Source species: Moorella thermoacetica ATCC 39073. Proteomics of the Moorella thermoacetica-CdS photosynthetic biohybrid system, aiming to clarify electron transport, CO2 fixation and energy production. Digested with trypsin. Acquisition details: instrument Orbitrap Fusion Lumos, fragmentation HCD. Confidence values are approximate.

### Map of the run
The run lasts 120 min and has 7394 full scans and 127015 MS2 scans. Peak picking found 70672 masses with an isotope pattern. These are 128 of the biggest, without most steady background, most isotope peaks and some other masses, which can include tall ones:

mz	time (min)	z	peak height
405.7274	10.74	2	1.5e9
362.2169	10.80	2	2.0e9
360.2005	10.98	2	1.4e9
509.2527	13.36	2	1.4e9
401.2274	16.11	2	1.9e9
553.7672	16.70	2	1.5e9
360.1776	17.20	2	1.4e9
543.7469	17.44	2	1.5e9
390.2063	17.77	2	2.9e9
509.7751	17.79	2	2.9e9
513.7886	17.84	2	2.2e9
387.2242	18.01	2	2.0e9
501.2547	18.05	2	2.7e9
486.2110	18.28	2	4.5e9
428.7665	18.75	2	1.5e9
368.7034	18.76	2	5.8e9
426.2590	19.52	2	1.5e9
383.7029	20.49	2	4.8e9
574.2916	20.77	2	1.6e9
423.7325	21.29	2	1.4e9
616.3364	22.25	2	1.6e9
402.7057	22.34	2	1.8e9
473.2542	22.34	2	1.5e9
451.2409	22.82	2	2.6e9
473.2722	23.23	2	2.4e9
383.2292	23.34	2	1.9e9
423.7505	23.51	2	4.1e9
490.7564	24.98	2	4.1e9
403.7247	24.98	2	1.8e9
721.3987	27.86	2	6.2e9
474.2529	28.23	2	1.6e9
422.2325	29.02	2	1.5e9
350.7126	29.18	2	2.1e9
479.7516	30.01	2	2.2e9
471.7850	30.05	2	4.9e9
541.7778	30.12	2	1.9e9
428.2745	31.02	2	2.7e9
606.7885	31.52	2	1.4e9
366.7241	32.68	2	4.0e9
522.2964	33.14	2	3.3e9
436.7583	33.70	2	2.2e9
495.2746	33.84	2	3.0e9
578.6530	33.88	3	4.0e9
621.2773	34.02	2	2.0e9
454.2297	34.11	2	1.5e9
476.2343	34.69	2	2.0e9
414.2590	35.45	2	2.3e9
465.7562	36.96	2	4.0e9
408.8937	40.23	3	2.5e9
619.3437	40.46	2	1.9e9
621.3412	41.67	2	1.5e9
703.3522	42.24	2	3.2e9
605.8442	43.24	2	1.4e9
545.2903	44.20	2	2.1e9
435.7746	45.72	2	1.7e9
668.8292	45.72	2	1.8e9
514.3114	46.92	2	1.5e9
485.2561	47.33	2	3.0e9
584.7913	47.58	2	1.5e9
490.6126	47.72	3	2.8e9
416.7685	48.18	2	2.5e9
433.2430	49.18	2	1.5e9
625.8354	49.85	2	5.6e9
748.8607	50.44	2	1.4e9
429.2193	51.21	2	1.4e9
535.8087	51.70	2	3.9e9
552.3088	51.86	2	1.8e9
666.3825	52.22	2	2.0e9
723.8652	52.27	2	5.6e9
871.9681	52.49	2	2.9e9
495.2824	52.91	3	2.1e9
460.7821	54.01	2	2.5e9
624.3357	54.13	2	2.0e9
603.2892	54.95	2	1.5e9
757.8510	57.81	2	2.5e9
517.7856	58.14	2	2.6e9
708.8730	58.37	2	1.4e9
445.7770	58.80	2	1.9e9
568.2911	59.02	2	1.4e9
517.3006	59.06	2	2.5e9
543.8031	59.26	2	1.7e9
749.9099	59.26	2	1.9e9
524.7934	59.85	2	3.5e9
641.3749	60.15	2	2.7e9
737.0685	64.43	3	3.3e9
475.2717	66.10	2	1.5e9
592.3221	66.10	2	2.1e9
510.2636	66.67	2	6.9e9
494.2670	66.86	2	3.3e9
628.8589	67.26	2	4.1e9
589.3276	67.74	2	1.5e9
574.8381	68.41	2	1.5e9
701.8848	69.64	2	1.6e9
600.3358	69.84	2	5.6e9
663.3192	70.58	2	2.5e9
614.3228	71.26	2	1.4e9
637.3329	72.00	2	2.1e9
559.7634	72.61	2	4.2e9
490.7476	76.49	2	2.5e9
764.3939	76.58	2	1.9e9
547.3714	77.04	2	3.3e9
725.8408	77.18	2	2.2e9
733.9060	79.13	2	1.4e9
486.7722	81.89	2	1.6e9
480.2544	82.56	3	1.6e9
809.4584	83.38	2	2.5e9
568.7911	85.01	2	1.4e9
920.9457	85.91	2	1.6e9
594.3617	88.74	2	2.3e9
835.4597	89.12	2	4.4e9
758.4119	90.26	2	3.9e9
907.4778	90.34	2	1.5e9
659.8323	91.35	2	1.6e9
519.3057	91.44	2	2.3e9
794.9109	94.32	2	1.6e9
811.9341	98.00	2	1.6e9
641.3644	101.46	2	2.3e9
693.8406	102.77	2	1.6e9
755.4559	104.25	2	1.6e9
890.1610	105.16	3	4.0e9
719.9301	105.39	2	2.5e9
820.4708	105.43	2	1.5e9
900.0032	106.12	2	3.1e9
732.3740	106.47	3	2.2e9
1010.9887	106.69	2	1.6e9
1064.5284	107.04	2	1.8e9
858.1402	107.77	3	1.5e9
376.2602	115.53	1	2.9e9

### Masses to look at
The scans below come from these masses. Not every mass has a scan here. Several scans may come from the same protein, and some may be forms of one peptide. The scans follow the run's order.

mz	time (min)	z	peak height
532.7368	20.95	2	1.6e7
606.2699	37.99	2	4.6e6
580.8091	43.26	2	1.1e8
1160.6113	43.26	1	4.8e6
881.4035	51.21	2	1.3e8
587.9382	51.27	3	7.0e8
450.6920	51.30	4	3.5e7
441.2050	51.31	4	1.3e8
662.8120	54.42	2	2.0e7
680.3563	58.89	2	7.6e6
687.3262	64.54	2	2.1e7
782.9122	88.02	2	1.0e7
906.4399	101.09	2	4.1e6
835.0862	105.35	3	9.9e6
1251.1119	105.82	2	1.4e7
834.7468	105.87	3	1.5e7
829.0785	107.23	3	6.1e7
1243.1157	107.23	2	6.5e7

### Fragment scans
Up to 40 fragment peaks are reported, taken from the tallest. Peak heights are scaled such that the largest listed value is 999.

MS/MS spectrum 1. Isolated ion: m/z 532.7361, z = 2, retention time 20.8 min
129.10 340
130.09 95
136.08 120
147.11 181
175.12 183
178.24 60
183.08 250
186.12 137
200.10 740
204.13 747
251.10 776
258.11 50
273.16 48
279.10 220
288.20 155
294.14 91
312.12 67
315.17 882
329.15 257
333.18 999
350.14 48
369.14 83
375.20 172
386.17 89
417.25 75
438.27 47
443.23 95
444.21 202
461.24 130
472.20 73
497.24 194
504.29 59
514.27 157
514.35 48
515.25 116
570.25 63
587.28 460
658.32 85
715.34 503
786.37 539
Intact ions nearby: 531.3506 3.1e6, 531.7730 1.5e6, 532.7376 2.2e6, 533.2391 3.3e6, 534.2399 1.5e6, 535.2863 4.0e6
Ion assignments: 136.08 immonium Y | 175.12 y1 | 200.10 AGA internal | 251.10 a2 | 279.10 b2 | 294.14 y5++ | 350.14 b3 | 375.20 y3 | 570.25 y5-NH3 | 587.28 y5 | 658.32 y6 | 715.34 y7 | 786.37 y8
Leading candidate: DYAGAPDAER
Match confidence: 99%
Source protein: Pyruvate:ferredoxin oxidoreductase (Moth_0064, Q2RMD6)

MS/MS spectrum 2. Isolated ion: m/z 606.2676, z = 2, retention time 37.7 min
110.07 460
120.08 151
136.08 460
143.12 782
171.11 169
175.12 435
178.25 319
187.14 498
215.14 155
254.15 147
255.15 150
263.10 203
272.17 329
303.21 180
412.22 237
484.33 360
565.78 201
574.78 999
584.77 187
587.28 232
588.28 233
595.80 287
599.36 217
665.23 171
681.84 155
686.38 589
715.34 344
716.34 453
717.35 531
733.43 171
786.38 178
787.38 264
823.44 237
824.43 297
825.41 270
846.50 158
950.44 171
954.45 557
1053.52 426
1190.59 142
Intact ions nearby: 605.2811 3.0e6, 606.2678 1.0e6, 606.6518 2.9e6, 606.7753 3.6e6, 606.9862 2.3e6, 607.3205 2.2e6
Compared with scan 1, the neutral mass is about 147.06 Da heavier. The peaks in common include scan 1's y1, y5, y7 and y8.
Ion assignments: 120.08 immonium F | 136.08 immonium Y | 175.12 y1 | 263.10 b2 | 587.28 y5 | 715.34 y7 | 786.38 y8
Leading candidate: FDYAGAPDAER
Match confidence: 85%
Competing matches: anything else (15%)
Source protein: Pyruvate:ferredoxin oxidoreductase (Moth_0064, Q2RMD6)

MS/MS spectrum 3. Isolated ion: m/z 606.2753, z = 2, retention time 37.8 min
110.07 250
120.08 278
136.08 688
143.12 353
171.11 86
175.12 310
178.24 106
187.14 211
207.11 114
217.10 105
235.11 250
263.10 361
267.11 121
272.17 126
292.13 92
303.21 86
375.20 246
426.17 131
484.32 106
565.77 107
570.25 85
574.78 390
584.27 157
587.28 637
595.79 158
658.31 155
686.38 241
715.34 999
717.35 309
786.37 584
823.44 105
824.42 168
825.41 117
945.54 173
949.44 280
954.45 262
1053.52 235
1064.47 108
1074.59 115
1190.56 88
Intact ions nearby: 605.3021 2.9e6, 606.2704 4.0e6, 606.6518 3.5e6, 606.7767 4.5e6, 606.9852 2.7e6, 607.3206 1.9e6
Same precursor as scan 2 and at about the same time. The peaks in common include scan 2's b2, y1, y5, y7 and y8.
Ion assignments: 120.08 immonium F | 136.08 immonium Y | 175.12 y1 | 235.11 a2 | 263.10 b2 | 292.13 YAG internal | 375.20 y3 | 426.17 b3 | 570.25 y5-NH3 | 587.28 y5 | 658.31 y6 | 715.34 y7 | 786.37 y8 | 949.44 y9 | 1064.47 y10
Leading candidate: FDYAGAPDAER
Match confidence: 90%
Source protein: Pyruvate:ferredoxin oxidoreductase (Moth_0064, Q2RMD6)

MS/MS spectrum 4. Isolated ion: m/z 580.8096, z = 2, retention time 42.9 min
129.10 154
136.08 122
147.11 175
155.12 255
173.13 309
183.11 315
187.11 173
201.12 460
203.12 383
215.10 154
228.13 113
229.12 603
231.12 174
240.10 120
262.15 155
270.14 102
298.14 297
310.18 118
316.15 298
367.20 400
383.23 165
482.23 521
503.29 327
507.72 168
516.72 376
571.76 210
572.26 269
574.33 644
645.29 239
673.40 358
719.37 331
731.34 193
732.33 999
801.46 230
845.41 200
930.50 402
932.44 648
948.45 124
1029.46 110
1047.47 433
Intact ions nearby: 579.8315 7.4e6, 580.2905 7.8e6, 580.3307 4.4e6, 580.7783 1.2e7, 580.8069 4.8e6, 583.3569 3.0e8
Ion assignments: 203.12 a2 | 228.13 VAG internal | 231.12 b2 | 503.29 y5 | 574.33 y6 | 673.40 y7 | 801.46 y8 | 930.50 y9
Leading candidate: VMEQVAGLTGR
Match confidence: 99%
Source protein: Pyruvate:ferredoxin oxidoreductase (Moth_0064, Q2RMD6)

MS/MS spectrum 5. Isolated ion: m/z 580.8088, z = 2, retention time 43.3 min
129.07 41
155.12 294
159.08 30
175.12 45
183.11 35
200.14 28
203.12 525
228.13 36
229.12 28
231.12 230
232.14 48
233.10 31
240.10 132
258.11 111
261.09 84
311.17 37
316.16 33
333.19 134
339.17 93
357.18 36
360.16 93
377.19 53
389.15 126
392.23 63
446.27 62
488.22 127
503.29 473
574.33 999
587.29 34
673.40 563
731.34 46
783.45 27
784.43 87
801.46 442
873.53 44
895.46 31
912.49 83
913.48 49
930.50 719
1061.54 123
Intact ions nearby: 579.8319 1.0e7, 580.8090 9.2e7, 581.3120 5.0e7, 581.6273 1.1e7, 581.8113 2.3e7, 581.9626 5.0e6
The same precursor as scan 4 and at about the same time. Shared peaks include scan 4's b2, y5, y6, y7, y8 and y9.
Ion assignments: 129.07 AG internal | 159.08 TG internal | 175.12 y1 | 200.14 QV-CO internal | 203.12 a2 | 228.13 QV internal | 231.12 b2 | 232.14 y2 | 233.10 ME-CO internal | 240.10 EQ-H2O internal | 258.11 EQ internal | 261.09 ME internal | 316.16 y3-NH3 | 333.19 y3 | 339.17 EQV-H2O internal | 357.18 EQV internal | 360.16 b3 | 389.15 MEQ internal | 392.23 y8-H2O++ | 446.27 y4 | 488.22 b4 | 503.29 y5 | 574.33 y6 | 587.29 b5 | 673.40 y7 | 783.45 y8-H2O | 784.43 y8-NH3 | 801.46 y8 | 912.49 y9-H2O | 913.48 y9-NH3 | 930.50 y9 | 1061.54 y10
Leading candidate: VMEQVAGLTGR
Match confidence: 99%
Source protein: Pyruvate:ferredoxin oxidoreductase (Moth_0064, Q2RMD6)

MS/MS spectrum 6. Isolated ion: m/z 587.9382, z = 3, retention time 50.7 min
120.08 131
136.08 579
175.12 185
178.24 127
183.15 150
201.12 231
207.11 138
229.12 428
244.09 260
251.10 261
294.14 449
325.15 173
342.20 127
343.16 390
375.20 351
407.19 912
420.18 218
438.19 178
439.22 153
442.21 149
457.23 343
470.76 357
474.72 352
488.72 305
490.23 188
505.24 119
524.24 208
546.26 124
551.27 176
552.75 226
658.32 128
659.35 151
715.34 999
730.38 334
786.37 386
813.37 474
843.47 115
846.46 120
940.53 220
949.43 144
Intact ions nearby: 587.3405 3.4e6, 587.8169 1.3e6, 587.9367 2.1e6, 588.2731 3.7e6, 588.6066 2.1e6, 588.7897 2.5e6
Relative to scan 3, the neutral mass is about 550.26 Da heavier. Shared peaks include scan 3's y1, y3, y6, y7, y8 and y9. Shifted by that mass: that scan's b2 to 813.37 (b6 here).
Ion assignments: 120.08 immonium F | 136.08 immonium Y | 175.12 y1 | 294.14 y5++ | 375.20 y3 | 407.19 b6++ | 420.18 b3-H2O | 438.19 b3 | 442.21 y12+++ | 488.72 b7++ | 490.23 y4 | 524.24 b8++ | 551.27 b4 | 552.75 b9++ | 658.32 y6 | 715.34 y7 | 786.37 y8 | 813.37 b6 | 949.43 y9
Leading candidate: HYHLFDYAGAPDAER
Match confidence: 99%
Source protein: Pyruvate:ferredoxin oxidoreductase (Moth_0064, Q2RMD6)
Apparently also in the isolation window: AYPLAIQADGR/2 at m/z 587.82, with 546.26 y5 | 659.35 y6 | 730.38 y7 | 843.47 y8 | 940.53 y9

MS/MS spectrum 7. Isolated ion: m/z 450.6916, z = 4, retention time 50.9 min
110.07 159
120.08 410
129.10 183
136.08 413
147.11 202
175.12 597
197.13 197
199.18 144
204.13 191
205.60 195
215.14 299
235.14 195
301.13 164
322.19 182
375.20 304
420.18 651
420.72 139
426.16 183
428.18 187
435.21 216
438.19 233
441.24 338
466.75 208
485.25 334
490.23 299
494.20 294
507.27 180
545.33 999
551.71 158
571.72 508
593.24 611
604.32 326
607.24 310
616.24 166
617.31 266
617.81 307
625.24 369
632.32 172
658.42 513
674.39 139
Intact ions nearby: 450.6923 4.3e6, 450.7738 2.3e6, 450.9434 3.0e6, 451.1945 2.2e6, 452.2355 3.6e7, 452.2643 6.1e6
Against scan 6, this peptide measures about 37.94 Da heavier. The peaks in common include scan 6's b3, y1, y3 and y4. Shifted by that mass, divided by the ion's charge: that scan's b6++ to 426.16, b9++ to 571.72.
Ion assignments: 110.07 immonium H | 120.08 immonium F | 136.08 immonium Y | 175.12 y1 | 301.13 b2 | 375.20 y3 | 420.18 b3-H2O | 426.16 b6++ | 438.19 b3 | 490.23 y4 | 551.71 y10++ | 571.72 b9++ | 607.24 b10++ | 616.24 y11-H2O++ | 625.24 y11++
Leading candidate: HYHLFDYAGAPDAER with a calcium ion in place of two protons (+37.947 Da); the site is not settled
Match confidence: 90%
Source protein: Pyruvate:ferredoxin oxidoreductase (Moth_0064, Q2RMD6)

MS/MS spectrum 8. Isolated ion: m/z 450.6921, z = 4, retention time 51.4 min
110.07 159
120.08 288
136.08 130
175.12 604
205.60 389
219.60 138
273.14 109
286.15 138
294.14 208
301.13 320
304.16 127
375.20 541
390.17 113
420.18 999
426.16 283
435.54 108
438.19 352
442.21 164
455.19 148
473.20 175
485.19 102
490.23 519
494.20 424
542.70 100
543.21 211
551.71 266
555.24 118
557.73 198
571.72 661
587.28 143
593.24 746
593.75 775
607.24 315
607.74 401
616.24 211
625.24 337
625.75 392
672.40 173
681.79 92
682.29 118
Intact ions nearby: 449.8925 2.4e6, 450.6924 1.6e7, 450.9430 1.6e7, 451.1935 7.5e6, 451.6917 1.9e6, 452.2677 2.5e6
Same precursor as scan 7 and at about the same time. Recurring here: scan 7's b6++, b9++, b10++, y1, y3, y4, y10++ and y11++.
Ion assignments: 110.07 immonium H | 120.08 immonium F | 136.08 immonium Y | 175.12 y1 | 219.60 b3++ | 273.14 a2 | 286.15 y2-H2O | 294.14 y5++ | 301.13 b2 | 304.16 y2 | 375.20 y3 | 420.18 b3-H2O | 426.16 b6++ | 438.19 b3 | 473.20 y4-NH3 | 490.23 y4 | 542.70 y10-H2O++ | 551.71 y10++ | 571.72 b9++ | 587.28 y5 | 607.24 b10++ | 607.74 b10++ isotope | 616.24 y11-H2O++ | 625.24 y11++ | 625.75 y11++ isotope | 681.79 y12++ | 682.29 y12++ isotope
Leading candidate: HYHLFDYAGAPDAER, carrying a calcium ion in place of two protons (+37.947 Da) at an undetermined site
Match confidence: 90%
Source protein: Pyruvate:ferredoxin oxidoreductase (Moth_0064, Q2RMD6)

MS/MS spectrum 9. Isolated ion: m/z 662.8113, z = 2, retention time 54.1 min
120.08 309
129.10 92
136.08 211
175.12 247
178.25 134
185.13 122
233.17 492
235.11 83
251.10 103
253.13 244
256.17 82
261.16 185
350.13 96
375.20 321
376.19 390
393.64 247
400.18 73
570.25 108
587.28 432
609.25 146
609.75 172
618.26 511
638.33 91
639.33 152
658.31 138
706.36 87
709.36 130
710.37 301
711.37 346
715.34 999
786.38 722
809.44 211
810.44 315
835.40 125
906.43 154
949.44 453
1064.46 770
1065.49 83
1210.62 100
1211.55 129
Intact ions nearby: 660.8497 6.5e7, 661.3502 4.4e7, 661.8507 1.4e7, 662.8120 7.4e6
Against scan 3, the neutral mass is about 113.07 Da heavier. Recurring here: that scan's y1, y3, y5, y6, y7, y8, y9 and y10.
Ion assignments: 120.08 immonium F | 136.08 immonium Y | 175.12 y1 | 233.17 a2 | 235.11 YA internal | 261.16 b2 | 350.13 DYA internal | 375.20 y3 | 376.19 b3 | 570.25 y5-NH3 | 587.28 y5 | 658.31 y6 | 715.34 y7 | 786.38 y8 | 835.40 b8 | 949.44 y9 | 1064.46 y10
Leading candidate: LFDYAGAPDAER
Match confidence: 99%
Source protein: Pyruvate:ferredoxin oxidoreductase (Moth_0064, Q2RMD6)

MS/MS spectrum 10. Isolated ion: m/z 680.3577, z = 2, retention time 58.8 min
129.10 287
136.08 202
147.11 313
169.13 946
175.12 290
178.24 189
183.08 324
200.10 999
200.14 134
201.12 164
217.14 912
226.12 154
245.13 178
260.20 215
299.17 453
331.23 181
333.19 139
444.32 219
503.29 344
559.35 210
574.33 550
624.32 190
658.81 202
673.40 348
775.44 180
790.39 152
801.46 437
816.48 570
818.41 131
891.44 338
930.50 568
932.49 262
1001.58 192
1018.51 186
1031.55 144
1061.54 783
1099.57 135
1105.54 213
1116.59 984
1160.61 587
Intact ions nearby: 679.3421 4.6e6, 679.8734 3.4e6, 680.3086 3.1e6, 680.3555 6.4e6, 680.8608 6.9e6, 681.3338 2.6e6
Relative to scan 4, this peptide measures about 199.10 Da heavier. Shared peaks include scan 4's y5, y6, y7, y8 and y9.
Ion assignments: 175.12 y1 | 183.08 b2-NH3 | 200.10 b2 | 299.17 b3 | 333.19 y3 | 503.29 y5 | 574.33 y6 | 673.40 y7 | 801.46 y8 | 930.50 y9 | 1061.54 y10 | 1160.61 y11
Leading candidate: AQVMEQVAGLTGR
Match confidence: 99%
Source protein: Pyruvate:ferredoxin oxidoreductase (Moth_0064, Q2RMD6)

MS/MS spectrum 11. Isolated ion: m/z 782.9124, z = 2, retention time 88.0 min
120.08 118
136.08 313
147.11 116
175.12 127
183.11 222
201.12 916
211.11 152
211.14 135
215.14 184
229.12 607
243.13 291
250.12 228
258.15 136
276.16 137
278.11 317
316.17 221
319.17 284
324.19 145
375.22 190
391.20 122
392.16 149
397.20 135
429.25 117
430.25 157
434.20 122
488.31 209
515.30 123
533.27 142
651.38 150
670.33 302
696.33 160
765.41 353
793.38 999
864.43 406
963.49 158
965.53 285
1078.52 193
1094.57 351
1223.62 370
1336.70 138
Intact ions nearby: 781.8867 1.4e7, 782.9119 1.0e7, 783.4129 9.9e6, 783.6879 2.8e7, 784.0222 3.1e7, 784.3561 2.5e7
Ion assignments: 136.08 immonium Y | 147.11 y1 | 201.12 a2 | 211.11 b2-H2O | 215.14 IE-CO internal | 229.12 b2 | 243.13 IE internal | 250.12 NY-CO internal | 258.15 y2-H2O | 276.16 y2 | 278.11 NY internal | 324.19 b3-H2O | 375.22 y3 | 391.20 NYL internal | 488.31 y4 | 651.38 y5 | 765.41 y6 | 965.53 y8 | 1094.57 y9 | 1223.62 y10 | 1336.70 y11
Leading candidate: EVIEETVNYLVEK
Match confidence: 99%
Source protein: Pyruvate:ferredoxin oxidoreductase (Moth_0064, Q2RMD6)

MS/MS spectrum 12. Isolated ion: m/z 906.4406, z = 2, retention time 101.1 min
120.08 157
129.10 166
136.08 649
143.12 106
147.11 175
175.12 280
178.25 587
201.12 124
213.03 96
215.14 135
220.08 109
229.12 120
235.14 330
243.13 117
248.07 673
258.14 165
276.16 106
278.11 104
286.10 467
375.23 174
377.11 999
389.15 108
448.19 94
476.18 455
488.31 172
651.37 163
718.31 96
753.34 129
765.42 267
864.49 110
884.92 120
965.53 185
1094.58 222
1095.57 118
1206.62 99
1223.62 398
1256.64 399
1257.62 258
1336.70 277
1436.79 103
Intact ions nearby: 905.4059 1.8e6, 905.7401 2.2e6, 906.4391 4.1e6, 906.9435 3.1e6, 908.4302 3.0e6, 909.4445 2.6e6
Against scan 11, this peptide measures about 247.06 Da heavier. Recurring here: scan 11's y3, y4, y5, y6, y8, y9, y10 and y11. Shifted by that mass: that scan's b2 to 476.18 (b4 here).
Ion assignments: 129.10 y1-H2O | 136.08 immonium Y | 147.11 y1 | 201.12 TV internal | 215.14 IE-CO internal | 220.08 a2 | 229.12 EV internal | 243.13 IE internal | 248.07 b2 | 258.14 y2-H2O | 276.16 y2 | 278.11 NY internal | 375.23 y3 | 377.11 b3 | 389.15 C[+57.0215]EV internal | 448.19 a4 | 476.18 b4 | 488.31 y4 | 651.37 y5 | 718.31 b6 | 765.42 y6 | 864.49 y7 | 965.53 y8 | 1094.58 y9 | 1223.62 y10 | 1336.70 y11
Leading candidate: SC[+57.0215]EVIEETVNYLVEK
Match confidence: 99%
Source protein: Pyruvate:ferredoxin oxidoreductase (Moth_0064, Q2RMD6)

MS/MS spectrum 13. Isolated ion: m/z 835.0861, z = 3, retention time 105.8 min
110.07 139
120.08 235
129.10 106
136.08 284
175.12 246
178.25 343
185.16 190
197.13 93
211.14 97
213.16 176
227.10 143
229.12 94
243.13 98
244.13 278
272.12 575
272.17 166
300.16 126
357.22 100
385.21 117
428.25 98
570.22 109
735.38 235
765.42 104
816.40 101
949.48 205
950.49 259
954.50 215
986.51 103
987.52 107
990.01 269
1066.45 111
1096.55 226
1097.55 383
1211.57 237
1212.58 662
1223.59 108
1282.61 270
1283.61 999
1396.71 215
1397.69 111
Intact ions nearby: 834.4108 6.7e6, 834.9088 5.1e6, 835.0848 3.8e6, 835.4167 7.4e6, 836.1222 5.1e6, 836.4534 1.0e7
Ion assignments: 129.10 y1-H2O | 136.08 immonium Y | 185.16 a2 | 213.16 b2 | 357.22 y3-H2O | 765.42 y6 | 1066.45 b10 | 1223.59 y10
Leading candidate: VIVSM[+15.9949]GSSC[+57.0215]EVIEETVNYLVEK at M+2
Match confidence: 45%
Competing matches: anything else (55%)
Source protein: Pyruvate:ferredoxin oxidoreductase (Moth_0064, Q2RMD6), if the peptide is right

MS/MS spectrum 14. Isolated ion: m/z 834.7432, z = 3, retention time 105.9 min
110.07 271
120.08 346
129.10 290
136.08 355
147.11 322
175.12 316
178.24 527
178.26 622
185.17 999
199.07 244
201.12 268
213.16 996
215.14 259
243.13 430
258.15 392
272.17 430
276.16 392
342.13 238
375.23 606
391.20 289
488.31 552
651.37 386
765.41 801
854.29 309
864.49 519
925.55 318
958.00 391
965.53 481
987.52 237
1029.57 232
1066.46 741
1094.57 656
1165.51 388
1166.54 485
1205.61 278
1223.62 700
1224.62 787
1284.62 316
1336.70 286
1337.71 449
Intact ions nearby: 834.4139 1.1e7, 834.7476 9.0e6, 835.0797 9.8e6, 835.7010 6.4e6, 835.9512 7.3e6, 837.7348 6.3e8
Ion assignments: 129.10 y1-H2O | 136.08 immonium Y | 147.11 y1 | 185.17 a2 | 201.12 TV internal | 213.16 b2 | 215.14 IE-CO internal | 243.13 IE internal | 258.15 y2-H2O | 276.16 y2 | 375.23 y3 | 488.31 y4 | 651.37 y5 | 765.41 y6 | 864.49 y7 | 965.53 y8 | 1066.46 b10 | 1094.57 y9 | 1165.51 b11 | 1205.61 y10-H2O | 1223.62 y10 | 1224.62 y10 isotope | 1336.70 y11
Leading candidate: VIVSM[+15.9949]GSSC[+57.0215]EVIEETVNYLVEK at M+1
Match confidence: 99%
Source protein: Pyruvate:ferredoxin oxidoreductase (Moth_0064, Q2RMD6)

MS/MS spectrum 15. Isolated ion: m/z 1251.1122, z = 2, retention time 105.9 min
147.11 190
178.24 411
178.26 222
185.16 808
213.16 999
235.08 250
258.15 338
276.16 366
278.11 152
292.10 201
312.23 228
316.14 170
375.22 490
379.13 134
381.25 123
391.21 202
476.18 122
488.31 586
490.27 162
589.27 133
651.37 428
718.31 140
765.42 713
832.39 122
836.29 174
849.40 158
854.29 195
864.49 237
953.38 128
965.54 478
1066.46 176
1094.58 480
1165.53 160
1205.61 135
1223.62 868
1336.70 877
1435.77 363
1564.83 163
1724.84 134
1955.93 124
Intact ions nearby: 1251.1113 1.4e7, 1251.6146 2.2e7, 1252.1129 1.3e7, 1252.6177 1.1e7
Relative to scan 12, this peptide measures about 689.34 Da heavier. Recurring here: scan 12's y4, y5, y6, y7, y8, y9, y10 and y11. Shifted by that mass: that scan's b3 to 1066.46 (b10 here), b4 to 1165.53 (b11 here).
Ion assignments: 147.11 y1 | 185.16 a2 | 213.16 b2 | 235.08 SM[+15.9949] internal | 258.15 y2-H2O | 276.16 y2 | 278.11 NY internal | 292.10 SM[+15.9949]G internal | 312.23 b3 | 375.22 y3 | 379.13 SM[+15.9949]GS internal | 381.25 b4-H2O | 476.18 SC[+57.0215]EV internal | 488.31 y4 | 490.27 VNYL internal | 651.37 y5 | 765.42 y6 | 864.49 y7 | 965.54 y8 | 1066.46 b10 | 1094.58 y9 | 1165.53 b11 | 1205.61 y10-H2O | 1223.62 y10 | 1336.70 y11 | 1435.77 y12 | 1564.83 y13 | 1724.84 y14 | 1955.93 y17
Leading candidate: VIVSM[+15.9949]GSSC[+57.0215]EVIEETVNYLVEK
Match confidence: 99%
Source protein: Pyruvate:ferredoxin oxidoreductase (Moth_0064, Q2RMD6)

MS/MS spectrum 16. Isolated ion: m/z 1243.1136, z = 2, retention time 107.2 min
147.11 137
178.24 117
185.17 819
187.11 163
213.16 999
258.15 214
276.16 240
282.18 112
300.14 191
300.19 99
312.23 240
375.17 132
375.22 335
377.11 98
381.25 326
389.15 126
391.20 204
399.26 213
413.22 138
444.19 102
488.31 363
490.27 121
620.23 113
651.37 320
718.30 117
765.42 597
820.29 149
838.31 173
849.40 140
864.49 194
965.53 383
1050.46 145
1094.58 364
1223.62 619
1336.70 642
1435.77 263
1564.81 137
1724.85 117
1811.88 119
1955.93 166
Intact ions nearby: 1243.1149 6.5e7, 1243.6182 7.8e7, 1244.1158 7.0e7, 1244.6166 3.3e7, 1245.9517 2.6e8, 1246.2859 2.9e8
Compared with scan 15, the neutral mass is about 16.00 Da lighter. The peaks in common include scan 15's y8, y9, y10, y11, y12, y13, y14 and y17. Moved by the same mass: that scan's b10 to 1050.46.
Ion assignments: 147.11 y1 | 185.17 a2 | 187.11 VS internal | 213.16 b2 | 258.15 y2-H2O | 276.16 y2 | 282.18 IVS-H2O internal | 300.19 IVS internal | 312.23 b3 | 375.17 VSMG internal | 375.22 y3 | 377.11 SC[+57.0215]E internal | 381.25 b4-H2O | 389.15 C[+57.0215]EV internal | 391.20 NYL internal | 399.26 b4 | 488.31 y4 | 490.27 VNYL internal | 651.37 y5 | 765.42 y6 | 965.53 y8 | 1050.46 b10 | 1094.58 y9 | 1223.62 y10 | 1336.70 y11 | 1435.77 y12 | 1564.81 y13 | 1724.85 y14 | 1811.88 y15 | 1955.93 y17
Leading candidate: VIVSMGSSC[+57.0215]EVIEETVNYLVEK
Match confidence: 99%
Source protein: Pyruvate:ferredoxin oxidoreductase (Moth_0064, Q2RMD6)

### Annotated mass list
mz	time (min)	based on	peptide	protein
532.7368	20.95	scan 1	DYAGAPDAER	Moth_0064
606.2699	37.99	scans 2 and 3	FDYAGAPDAER	Moth_0064
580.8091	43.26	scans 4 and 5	VMEQVAGLTGR	Moth_0064
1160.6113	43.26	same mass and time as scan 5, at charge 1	VMEQVAGLTGR	Moth_0064
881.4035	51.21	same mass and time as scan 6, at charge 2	HYHLFDYAGAPDAER	Moth_0064
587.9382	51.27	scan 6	HYHLFDYAGAPDAER	Moth_0064
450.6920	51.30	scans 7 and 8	HYHLFDYAGAPDAER plus a calcium ion in place of two protons (+37.947 Da), site not determined	Moth_0064
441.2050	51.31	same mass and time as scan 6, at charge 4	HYHLFDYAGAPDAER	Moth_0064
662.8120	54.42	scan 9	LFDYAGAPDAER	Moth_0064
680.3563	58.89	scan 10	AQVMEQVAGLTGR	Moth_0064
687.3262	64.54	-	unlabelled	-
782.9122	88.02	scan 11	EVIEETVNYLVEK	Moth_0064
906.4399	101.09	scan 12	SC[+57.0215]EVIEETVNYLVEK	Moth_0064
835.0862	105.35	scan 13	VIVSM[+15.9949]GSSC[+57.0215]EVIEETVNYLVEK at M+2 (only a guess)	Moth_0064, if the peptide is right
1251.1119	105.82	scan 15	VIVSM[+15.9949]GSSC[+57.0215]EVIEETVNYLVEK	Moth_0064
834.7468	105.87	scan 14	VIVSM[+15.9949]GSSC[+57.0215]EVIEETVNYLVEK at M+1	Moth_0064
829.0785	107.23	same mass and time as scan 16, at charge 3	VIVSMGSSC[+57.0215]EVIEETVNYLVEK	Moth_0064
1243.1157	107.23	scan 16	VIVSMGSSC[+57.0215]EVIEETVNYLVEK	Moth_0064

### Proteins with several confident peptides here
- Scans 1, 2, 3, 4, 5, 6, 7, 8, 9, 10, 11, 12, 14, 15 and 16: 9 peptides of Pyruvate:ferredoxin oxidoreductase (Moth_0064, Q2RMD6). These scans cover residues 242-291 of its 1171 residues. Scan 13 may belong here too.